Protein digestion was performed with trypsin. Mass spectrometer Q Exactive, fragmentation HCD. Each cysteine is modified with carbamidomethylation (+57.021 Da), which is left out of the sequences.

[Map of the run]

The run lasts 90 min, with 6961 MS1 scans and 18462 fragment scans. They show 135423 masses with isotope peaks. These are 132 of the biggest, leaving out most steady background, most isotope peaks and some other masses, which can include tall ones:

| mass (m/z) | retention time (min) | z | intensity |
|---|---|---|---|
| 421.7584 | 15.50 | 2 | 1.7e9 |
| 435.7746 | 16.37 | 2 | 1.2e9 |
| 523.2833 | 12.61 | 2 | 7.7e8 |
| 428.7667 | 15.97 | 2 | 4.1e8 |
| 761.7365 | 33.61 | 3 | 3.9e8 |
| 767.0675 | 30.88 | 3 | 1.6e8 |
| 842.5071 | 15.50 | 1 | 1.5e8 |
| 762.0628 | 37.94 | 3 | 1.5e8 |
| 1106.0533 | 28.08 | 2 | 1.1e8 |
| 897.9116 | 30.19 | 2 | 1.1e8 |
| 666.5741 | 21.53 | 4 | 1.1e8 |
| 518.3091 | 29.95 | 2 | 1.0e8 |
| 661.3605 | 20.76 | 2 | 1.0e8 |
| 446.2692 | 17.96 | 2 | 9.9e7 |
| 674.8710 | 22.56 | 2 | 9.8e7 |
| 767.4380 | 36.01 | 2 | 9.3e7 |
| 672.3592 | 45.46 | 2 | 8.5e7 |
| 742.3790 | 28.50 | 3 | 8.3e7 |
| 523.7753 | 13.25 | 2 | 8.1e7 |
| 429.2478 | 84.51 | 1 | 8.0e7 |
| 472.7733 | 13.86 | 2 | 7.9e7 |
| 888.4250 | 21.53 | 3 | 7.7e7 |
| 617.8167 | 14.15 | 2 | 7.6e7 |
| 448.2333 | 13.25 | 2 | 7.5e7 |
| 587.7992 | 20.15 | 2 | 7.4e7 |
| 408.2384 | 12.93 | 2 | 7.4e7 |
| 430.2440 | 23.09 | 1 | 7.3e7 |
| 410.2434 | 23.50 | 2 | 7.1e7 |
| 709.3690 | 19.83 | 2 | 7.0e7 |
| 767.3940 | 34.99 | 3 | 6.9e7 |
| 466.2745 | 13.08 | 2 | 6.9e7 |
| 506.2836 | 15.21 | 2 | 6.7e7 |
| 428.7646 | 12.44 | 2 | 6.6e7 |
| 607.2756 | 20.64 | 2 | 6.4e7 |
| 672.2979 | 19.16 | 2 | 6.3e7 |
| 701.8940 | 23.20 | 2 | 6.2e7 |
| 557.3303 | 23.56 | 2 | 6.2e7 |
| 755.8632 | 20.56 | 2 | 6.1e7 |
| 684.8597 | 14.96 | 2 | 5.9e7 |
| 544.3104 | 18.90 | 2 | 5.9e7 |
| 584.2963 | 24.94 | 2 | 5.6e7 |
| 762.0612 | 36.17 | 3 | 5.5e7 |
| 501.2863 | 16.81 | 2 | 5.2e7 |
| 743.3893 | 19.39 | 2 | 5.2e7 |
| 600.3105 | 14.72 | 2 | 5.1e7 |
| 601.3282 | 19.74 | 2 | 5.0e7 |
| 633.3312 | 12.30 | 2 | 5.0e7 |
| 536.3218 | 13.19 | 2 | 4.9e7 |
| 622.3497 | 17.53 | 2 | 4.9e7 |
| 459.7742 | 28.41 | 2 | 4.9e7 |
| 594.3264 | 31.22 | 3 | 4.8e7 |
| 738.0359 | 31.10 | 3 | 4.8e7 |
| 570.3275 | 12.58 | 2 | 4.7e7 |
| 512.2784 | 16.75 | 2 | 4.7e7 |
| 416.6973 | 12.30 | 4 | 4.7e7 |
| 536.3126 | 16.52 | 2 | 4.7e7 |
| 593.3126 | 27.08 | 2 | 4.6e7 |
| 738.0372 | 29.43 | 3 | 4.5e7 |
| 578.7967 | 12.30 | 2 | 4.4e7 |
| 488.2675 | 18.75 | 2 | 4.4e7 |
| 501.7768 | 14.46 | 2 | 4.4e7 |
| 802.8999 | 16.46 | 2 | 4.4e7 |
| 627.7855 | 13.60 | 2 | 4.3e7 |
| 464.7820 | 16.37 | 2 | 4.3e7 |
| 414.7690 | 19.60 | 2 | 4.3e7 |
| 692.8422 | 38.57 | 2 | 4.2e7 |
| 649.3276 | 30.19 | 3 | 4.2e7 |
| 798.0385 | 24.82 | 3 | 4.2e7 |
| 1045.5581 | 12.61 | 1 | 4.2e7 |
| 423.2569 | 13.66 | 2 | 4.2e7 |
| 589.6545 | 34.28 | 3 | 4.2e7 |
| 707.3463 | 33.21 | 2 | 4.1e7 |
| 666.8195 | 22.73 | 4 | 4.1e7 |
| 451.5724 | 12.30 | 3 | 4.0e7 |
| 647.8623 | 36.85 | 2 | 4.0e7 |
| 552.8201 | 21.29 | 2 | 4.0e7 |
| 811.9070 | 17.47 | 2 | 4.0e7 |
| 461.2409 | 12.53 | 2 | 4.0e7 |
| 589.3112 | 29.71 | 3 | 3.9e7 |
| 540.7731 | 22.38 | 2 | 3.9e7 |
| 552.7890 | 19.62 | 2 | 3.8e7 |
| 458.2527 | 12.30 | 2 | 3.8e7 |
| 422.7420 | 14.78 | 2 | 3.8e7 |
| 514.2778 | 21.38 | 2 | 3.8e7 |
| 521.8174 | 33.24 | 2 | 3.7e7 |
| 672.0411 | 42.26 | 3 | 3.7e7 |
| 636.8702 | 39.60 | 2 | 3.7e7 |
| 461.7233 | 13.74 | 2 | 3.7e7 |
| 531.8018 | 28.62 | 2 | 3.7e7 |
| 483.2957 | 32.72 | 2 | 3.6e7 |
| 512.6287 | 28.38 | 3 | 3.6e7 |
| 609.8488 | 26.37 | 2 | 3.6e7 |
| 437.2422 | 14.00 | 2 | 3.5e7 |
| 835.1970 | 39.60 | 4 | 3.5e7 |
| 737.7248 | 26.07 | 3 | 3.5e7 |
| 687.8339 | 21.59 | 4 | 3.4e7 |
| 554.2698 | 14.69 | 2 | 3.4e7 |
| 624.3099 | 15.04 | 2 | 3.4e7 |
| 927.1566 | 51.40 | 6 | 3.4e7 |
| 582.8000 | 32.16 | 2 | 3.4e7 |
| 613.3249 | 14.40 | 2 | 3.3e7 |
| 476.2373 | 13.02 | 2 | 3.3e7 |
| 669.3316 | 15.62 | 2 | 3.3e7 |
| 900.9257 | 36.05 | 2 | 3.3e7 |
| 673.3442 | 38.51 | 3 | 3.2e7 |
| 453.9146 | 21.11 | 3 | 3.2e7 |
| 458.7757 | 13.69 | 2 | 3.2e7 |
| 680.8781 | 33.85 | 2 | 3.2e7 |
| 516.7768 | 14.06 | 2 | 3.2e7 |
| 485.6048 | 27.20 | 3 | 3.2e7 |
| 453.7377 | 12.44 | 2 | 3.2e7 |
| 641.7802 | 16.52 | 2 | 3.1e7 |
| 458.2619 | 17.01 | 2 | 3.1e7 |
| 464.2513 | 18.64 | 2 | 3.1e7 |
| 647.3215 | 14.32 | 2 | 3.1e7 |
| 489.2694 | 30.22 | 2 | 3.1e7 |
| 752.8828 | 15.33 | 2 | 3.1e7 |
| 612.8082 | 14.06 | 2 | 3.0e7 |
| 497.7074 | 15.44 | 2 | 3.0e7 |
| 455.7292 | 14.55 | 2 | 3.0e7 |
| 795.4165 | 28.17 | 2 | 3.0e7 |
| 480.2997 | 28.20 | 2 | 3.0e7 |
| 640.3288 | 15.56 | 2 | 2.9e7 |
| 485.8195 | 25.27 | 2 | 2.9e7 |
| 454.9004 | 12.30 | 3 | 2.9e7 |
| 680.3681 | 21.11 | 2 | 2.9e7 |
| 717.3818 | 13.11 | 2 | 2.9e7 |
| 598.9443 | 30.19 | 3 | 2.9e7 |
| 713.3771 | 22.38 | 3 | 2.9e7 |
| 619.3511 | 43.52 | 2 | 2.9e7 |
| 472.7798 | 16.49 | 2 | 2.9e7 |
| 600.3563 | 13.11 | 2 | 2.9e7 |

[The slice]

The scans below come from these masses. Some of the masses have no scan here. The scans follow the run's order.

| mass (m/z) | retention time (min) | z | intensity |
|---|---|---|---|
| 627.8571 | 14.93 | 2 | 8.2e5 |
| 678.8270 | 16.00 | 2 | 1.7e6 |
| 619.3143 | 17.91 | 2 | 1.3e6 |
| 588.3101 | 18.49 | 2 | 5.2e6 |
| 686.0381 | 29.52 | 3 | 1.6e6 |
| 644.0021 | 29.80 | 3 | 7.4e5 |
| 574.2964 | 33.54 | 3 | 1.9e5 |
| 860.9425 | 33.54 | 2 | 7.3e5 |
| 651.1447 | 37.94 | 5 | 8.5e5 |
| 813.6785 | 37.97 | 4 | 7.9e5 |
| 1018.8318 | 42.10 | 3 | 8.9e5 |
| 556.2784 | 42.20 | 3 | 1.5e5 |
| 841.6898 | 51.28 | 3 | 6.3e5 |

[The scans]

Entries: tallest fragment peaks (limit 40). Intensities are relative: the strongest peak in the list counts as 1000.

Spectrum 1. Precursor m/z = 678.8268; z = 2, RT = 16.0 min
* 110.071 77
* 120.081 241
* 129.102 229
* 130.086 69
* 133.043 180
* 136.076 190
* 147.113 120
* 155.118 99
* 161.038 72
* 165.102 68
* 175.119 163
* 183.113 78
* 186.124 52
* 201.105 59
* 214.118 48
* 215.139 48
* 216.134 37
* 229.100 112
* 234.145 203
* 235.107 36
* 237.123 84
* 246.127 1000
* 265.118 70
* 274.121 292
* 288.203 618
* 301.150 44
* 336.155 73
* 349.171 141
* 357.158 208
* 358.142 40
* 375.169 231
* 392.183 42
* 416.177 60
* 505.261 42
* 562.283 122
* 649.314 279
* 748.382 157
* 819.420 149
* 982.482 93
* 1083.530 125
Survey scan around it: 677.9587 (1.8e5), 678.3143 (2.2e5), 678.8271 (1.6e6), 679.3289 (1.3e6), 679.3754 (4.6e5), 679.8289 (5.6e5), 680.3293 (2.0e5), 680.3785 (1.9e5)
Sequences that fit:
- CLTYAVSGGVDSK: 0.99
Peak annotations:
| m/z | ion |
|---|---|
| 129.10 | y1-H2O |
| 130.09 | y1-NH3 |
| 133.04 | a1 |
| 136.08 | Imm-Y |
| 147.11 | y1 |
| 214.12 | int GGV |
| 215.14 | int LT |
| 216.13 | y2-H2O |
| 234.15 | y2 |
| 235.11 | int YA |
| 237.12 | int TY-CO |
| 246.13 | a2 |
| 265.12 | int TY |
| 274.12 | b2 |
| 301.15 | int VSGG |
| 336.16 | int TYA |
| 349.17 | y3 |
| 357.16 | b3-H2O |
| 375.17 | b3 |
| 505.26 | y5 |
| 562.28 | y6 |
| 649.31 | y7 |
| 748.38 | y8 |
| 819.42 | y9 |
| 982.48 | y10 |
| 1083.53 | y11 |

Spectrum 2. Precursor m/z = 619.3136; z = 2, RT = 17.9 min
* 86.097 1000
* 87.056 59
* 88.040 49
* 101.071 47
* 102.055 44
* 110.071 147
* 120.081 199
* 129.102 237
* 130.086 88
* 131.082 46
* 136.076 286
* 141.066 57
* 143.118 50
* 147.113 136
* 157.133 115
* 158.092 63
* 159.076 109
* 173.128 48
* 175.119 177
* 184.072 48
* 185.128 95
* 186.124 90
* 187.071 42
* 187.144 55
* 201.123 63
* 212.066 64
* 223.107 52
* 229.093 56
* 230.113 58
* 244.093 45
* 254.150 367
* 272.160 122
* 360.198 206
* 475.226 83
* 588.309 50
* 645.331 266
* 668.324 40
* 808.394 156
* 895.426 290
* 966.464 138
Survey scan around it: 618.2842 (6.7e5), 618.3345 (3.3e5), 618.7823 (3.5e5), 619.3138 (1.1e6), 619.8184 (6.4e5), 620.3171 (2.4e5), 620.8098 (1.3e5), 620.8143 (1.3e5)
Sequences that fit:
- GTLASYGLDANR: 0.99
Peak annotations:
| m/z | ion |
|---|---|
| 86.10 | Imm-L/I |
| 87.06 | Imm-N |
| 88.04 | Imm-D |
| 131.08 | a2 |
| 136.08 | Imm-Y |
| 141.07 | b2-H2O |
| 157.13 | int LA-CO |
| 158.09 | y1-NH3 |
| 159.08 | b2 |
| 175.12 | y1 |
| 185.13 | int LA |
| 187.07 | int DA |
| 254.15 | b3-H2O |
| 272.16 | b3 |
| 360.20 | y3 |
| 475.23 | y4 |
| 588.31 | y5 |
| 645.33 | y6 |
| 808.39 | y7 |
| 895.43 | y8 |
| 966.46 | y9 |

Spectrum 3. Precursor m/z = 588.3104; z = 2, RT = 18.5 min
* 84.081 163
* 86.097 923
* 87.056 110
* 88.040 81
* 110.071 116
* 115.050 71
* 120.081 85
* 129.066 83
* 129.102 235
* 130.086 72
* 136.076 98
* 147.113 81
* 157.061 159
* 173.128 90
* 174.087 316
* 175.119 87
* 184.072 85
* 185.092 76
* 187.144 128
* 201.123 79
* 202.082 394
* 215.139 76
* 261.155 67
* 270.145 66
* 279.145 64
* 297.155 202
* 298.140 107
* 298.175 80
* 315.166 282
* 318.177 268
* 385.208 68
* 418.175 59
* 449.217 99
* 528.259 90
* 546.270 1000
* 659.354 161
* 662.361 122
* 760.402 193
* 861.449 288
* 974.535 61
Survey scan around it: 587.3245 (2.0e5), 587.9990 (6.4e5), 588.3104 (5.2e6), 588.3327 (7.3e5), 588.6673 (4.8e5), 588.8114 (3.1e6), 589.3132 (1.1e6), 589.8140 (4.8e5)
Sequences that fit:
- NSLTTLPMGGGK: 0.99
Peak annotations:
| m/z | ion |
|---|---|
| 84.08 | Imm-K-NH3 |
| 86.10 | Imm-L/I |
| 87.06 | a1 |
| 115.05 | int GG |
| 129.10 | y1-H2O |
| 130.09 | y1-NH3 |
| 147.11 | y1 |
| 173.13 | int SL-CO |
| 174.09 | a2 |
| 184.07 | b2-H2O |
| 187.14 | int LT-CO |
| 201.12 | int SL |
| 202.08 | b2 |
| 215.14 | int LT |
| 261.16 | y3 |
| 297.16 | b3-H2O |
| 298.14 | b3-NH3 |
| 315.17 | b3 |
| 318.18 | y4 |
| 449.22 | y5 |
| 546.27 | y6 |
| 659.35 | y7 |
| 760.40 | y8 |
| 861.45 | y9 |
| 974.54 | y10 |

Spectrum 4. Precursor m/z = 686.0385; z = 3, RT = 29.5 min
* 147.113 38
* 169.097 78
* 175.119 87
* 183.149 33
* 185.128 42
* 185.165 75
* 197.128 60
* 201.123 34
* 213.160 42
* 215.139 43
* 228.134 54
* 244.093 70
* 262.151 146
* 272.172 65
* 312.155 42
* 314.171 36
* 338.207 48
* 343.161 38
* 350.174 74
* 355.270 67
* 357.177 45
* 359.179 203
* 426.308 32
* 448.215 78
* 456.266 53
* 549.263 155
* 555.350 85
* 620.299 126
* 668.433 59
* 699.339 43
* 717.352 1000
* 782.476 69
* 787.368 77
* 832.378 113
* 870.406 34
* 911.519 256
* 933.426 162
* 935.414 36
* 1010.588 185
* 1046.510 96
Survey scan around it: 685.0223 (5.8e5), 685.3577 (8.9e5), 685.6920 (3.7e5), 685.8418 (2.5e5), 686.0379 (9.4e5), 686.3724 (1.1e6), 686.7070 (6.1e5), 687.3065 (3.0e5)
Sequences that fit:
- KLIAELNEVLTDPATGESR: 0.99
Peak annotations:
| m/z | ion |
|---|---|
| 169.10 | int PA |
| 175.12 | y1 |
| 185.13 | int IA |
| 185.17 | int VL-CO |
| 197.13 | int LT-H2O |
| 213.16 | int VL |
| 215.14 | int LT |
| 228.13 | int LN |
| 244.09 | int NE |
| 262.15 | y2 |
| 314.17 | int IAE |
| 343.16 | int NEV |
| 350.17 | y7-H2O^2 |
| 355.27 | b3 |
| 357.18 | int ELN |
| 359.18 | y7^2 |
| 426.31 | b4 |
| 448.22 | y4 |
| 456.27 | b8^2 |
| 549.26 | y5 |
| 555.35 | b5 |
| 620.30 | y6 |
| 668.43 | b6 |
| 699.34 | y7-H2O |
| 717.35 | y7 |
| 782.48 | b7 |
| 832.38 | y8 |
| 911.52 | b8 |
| 933.43 | y9 |
| 1010.59 | b9 |
| 1046.51 | y10 |

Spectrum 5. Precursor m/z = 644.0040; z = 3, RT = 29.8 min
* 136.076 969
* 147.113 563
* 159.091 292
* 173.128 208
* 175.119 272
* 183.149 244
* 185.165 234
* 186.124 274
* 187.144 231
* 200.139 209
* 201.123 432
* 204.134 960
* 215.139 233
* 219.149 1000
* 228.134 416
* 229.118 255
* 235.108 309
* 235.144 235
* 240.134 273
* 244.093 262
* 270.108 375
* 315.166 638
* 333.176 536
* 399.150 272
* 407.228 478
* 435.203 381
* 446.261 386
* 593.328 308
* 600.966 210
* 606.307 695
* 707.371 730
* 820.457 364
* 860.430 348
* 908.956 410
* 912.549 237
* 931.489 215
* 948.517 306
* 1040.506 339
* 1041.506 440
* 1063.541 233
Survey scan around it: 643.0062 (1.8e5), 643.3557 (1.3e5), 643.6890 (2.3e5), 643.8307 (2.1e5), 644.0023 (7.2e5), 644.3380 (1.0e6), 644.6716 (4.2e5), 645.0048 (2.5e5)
Sequences that fit:
- IPGDEKNLDQLNFLEGK: 0.99
Peak annotations:
| m/z | ion |
|---|---|
| 147.11 | y1 |
| 183.15 | a2 |
| 186.12 | y2-H2O |
| 204.13 | y2 |
| 270.11 | int PGD |
| 315.17 | y3-H2O |
| 333.18 | y3 |
| 399.15 | int PGDE |
| 446.26 | y4 |
| 593.33 | y5 |
| 606.31 | y16^3 |
| 707.37 | y6 |
| 820.46 | y7 |
| 860.43 | y15^2 |
| 908.96 | y16^2 |
| 931.49 | y8-NH3 |
| 948.52 | y8 |
| 1063.54 | y9 |

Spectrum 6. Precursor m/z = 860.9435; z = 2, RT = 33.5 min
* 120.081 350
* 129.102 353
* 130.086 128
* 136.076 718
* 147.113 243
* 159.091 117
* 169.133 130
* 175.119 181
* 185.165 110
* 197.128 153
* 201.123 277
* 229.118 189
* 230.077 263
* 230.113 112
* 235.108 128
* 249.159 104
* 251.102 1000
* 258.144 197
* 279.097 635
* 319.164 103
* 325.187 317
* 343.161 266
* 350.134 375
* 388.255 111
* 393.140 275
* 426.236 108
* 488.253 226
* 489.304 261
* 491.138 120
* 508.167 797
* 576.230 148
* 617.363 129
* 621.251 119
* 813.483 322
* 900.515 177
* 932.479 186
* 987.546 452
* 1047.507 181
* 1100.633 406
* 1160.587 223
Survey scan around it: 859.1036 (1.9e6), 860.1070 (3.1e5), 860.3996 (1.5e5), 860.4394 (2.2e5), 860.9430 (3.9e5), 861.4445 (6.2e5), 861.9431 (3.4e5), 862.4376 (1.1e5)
Sequences that fit:
- DYNDIISSPVQTLQK: 0.99
Peak annotations:
| m/z | ion |
|---|---|
| 129.10 | y1-H2O |
| 130.09 | y1-NH3 |
| 136.08 | Imm-Y |
| 147.11 | y1 |
| 169.13 | int PV-CO |
| 197.13 | int PV |
| 201.12 | int IS |
| 229.12 | int DI |
| 230.08 | int ND |
| 230.11 | int QT |
| 251.10 | a2 |
| 258.14 | y2-NH3 |
| 279.10 | b2 |
| 325.19 | int PVQ |
| 343.16 | int NDI |
| 388.26 | y3 |
| 393.14 | b3 |
| 426.24 | int PVQT |
| 489.30 | y4 |
| 491.14 | b4-NH3 |
| 508.17 | b4 |
| 617.36 | y5 |
| 621.25 | b5 |
| 813.48 | y7 |
| 900.52 | y8 |
| 987.55 | y9 |
| 1100.63 | y10 |

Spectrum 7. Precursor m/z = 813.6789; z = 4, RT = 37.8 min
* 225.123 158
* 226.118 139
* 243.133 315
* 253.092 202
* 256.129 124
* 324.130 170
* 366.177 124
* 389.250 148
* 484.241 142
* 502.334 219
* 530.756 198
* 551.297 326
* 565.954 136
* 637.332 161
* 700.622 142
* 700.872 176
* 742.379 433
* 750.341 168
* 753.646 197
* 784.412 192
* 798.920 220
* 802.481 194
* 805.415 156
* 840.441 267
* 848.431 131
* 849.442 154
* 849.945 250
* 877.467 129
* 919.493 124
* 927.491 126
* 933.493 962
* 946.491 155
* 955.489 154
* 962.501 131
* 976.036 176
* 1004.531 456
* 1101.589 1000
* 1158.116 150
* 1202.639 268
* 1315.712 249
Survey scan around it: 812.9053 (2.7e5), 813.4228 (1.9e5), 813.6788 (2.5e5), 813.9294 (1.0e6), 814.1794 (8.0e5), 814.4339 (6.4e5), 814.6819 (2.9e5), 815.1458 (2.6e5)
Sequences that fit:
- ELPNPASIDHEVIVVAHDLTPSDTAQLNKK: 0.90
Peak annotations:
| m/z | ion |
|---|---|
| 225.12 | b2-H2O |
| 243.13 | b2 |
| 253.09 | int DH |
| 256.13 | int PAS |
| 324.13 | int AHD |
| 366.18 | int IDH |
| 389.25 | y3 |
| 484.24 | int PASID |
| 502.33 | y4 |
| 551.30 | y10^2 |
| 784.41 | y14^2 |
| 798.92 | b15-NH3^2 |
| 802.48 | y7 |
| 805.42 | b8-NH3 |
| 877.47 | y24^3 |
| 933.49 | y26^3 |
| 1004.53 | y9 |
| 1101.59 | y10 |
| 1158.12 | y21^2 |
| 1202.64 | y11 |
| 1315.71 | y12 |

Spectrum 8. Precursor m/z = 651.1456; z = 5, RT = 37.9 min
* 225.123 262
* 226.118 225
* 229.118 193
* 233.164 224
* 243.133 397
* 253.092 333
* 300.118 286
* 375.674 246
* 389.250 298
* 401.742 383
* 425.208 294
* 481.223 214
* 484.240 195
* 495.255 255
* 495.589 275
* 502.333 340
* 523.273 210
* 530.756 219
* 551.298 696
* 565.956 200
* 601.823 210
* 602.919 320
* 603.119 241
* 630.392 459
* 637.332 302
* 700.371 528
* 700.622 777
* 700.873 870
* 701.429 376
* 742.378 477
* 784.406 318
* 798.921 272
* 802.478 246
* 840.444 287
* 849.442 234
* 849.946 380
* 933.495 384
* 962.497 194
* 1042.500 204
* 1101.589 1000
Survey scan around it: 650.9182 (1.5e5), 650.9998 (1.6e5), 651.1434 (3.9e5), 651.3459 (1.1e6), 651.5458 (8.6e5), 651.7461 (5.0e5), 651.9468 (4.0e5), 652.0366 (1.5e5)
The same neutral mass as scan 7, in a different charge state and at about the same time. Recurring here: scan 7's b2, y3, y4, y7, y10, y10^2, y14^2 and y26^3.
Sequences that fit:
- ELPNPASIDHEVIVVAHDLTPSDTAQLNKK: 0.90
Peak annotations:
| m/z | ion |
|---|---|
| 225.12 | b2-H2O |
| 229.12 | int ID |
| 243.13 | b2 |
| 253.09 | int DH |
| 300.12 | int PSD |
| 389.25 | y3 |
| 401.74 | y7^2 |
| 484.24 | int PASID |
| 502.33 | y4 |
| 523.27 | y14^3 |
| 551.30 | y10^2 |
| 601.82 | y11^2 |
| 630.39 | y5 |
| 701.43 | y6 |
| 784.41 | y14^2 |
| 798.92 | b15-NH3^2 |
| 802.48 | y7 |
| 933.50 | y26^3 |
| 1101.59 | y10 |

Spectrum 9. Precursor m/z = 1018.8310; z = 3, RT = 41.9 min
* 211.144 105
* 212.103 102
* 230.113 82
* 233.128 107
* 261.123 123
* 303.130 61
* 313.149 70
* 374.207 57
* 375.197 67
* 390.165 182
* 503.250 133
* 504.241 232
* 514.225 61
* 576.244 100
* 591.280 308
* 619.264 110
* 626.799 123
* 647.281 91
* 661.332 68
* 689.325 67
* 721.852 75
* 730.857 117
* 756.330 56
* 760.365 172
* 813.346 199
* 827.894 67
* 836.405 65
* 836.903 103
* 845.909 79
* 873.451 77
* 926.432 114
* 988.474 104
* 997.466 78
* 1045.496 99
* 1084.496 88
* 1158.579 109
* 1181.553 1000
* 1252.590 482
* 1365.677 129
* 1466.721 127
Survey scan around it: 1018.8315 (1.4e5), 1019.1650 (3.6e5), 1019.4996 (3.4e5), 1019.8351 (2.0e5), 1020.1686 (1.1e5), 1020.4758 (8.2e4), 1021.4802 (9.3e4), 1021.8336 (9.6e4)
Sequences that fit:
- LPYEWALDGISNTQTIAPSALGHDEAER: 0.98
Peak annotations:
| m/z | ion |
|---|---|
| 211.14 | b2 |
| 212.10 | int TQ-H2O |
| 230.11 | int TQ |
| 233.13 | int PY-CO |
| 261.12 | int PY |
| 303.13 | int SNT |
| 374.21 | b3 |
| 375.20 | y3 |
| 390.17 | int PYE |
| 503.25 | b4 |
| 504.24 | y4 |
| 576.24 | int PYEW |
| 591.28 | y11^2 |
| 619.26 | y5 |
| 626.80 | y12^2 |
| 647.28 | int PYEWA |
| 661.33 | a5 |
| 689.33 | b5 |
| 756.33 | y6 |
| 760.37 | b6 |
| 813.35 | y7 |
| 873.45 | b7 |
| 926.43 | y8 |
| 988.47 | b8 |
| 997.47 | y9 |
| 1045.50 | b9 |
| 1084.50 | y10 |
| 1158.58 | b10 |
| 1181.55 | y11 |
| 1252.59 | y12 |
| 1365.68 | y13 |
| 1466.72 | y14 |

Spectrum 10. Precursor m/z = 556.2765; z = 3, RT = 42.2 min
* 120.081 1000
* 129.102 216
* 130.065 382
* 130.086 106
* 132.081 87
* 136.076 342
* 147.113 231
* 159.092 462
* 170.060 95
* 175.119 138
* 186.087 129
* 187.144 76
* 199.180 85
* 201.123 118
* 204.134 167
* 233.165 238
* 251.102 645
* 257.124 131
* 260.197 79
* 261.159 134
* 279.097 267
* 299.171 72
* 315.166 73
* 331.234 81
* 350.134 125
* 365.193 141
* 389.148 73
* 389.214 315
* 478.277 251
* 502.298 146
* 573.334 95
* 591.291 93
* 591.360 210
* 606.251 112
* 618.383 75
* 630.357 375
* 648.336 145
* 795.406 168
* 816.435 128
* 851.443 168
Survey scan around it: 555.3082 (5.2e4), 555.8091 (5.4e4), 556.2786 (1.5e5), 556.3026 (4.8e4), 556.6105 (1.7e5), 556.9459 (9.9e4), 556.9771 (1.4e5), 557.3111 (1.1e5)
Sequences that fit: no confident match

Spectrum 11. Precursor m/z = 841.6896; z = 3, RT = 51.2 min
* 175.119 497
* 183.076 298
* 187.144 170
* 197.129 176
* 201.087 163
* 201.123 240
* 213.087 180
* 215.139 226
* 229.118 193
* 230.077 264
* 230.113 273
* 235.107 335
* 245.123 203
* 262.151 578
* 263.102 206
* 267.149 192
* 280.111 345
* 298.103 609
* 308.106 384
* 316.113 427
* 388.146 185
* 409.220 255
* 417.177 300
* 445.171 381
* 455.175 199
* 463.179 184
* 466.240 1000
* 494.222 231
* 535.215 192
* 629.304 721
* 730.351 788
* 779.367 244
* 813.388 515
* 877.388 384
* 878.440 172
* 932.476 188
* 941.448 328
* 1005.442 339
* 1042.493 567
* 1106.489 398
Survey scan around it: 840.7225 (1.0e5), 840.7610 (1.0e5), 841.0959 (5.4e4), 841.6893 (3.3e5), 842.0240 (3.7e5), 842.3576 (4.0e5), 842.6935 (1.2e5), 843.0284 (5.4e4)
Sequences that fit:
- EADFFCFGTNDLTQM(ox)TYGFSR: 0.99
Peak annotations:
| m/z | ion |
|---|---|
| 175.12 | y1 |
| 183.08 | b2-H2O |
| 187.14 | int LT-CO |
| 197.13 | int LT-H2O |
| 201.09 | b2 |
| 201.12 | int DL-CO |
| 215.14 | int LT |
| 229.12 | int DL |
| 230.08 | int ND |
| 230.11 | int TQ |
| 235.11 | int FS |
| 245.12 | y2-NH3 |
| 262.15 | y2 |
| 263.10 | int DF |
| 280.11 | int FC-CO |
| 298.10 | b3-H2O |
| 308.11 | int FC |
| 316.11 | b3 |
| 388.15 | int GTND |
| 409.22 | y3 |
| 445.17 | b4-H2O |
| 455.18 | int FFC |
| 463.18 | b4 |
| 466.24 | y4 |
| 494.22 | y8-H2O^2 |
| 629.30 | y5 |
| 730.35 | y6 |
| 813.39 | y7-CH4SO |
| 877.39 | y7 |
| 941.45 | y8-CH4SO |
| 1005.44 | y8 |
| 1042.49 | y9-CH4SO |
| 1106.49 | y9 |

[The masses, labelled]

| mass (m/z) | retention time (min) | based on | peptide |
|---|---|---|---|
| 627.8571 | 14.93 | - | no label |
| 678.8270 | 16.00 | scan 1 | CLTYAVSGGVDSK |
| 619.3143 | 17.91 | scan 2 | GTLASYGLDANR |
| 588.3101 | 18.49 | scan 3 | NSLTTLPMGGGK |
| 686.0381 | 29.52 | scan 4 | KLIAELNEVLTDPATGESR |
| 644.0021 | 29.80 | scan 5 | IPGDEKNLDQLNFLEGK |
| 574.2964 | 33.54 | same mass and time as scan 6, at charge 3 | DYNDIISSPVQTLQK |
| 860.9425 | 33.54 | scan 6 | DYNDIISSPVQTLQK |
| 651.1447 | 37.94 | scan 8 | ELPNPASIDHEVIVVAHDLTPSDTAQLNKK |
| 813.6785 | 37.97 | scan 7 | ELPNPASIDHEVIVVAHDLTPSDTAQLNKK |
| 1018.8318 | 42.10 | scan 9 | LPYEWALDGISNTQTIAPSALGHDEAER |
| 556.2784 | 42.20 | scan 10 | no label |
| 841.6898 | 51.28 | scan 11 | EADFFCFGTNDLTQM(ox)TYGFSR |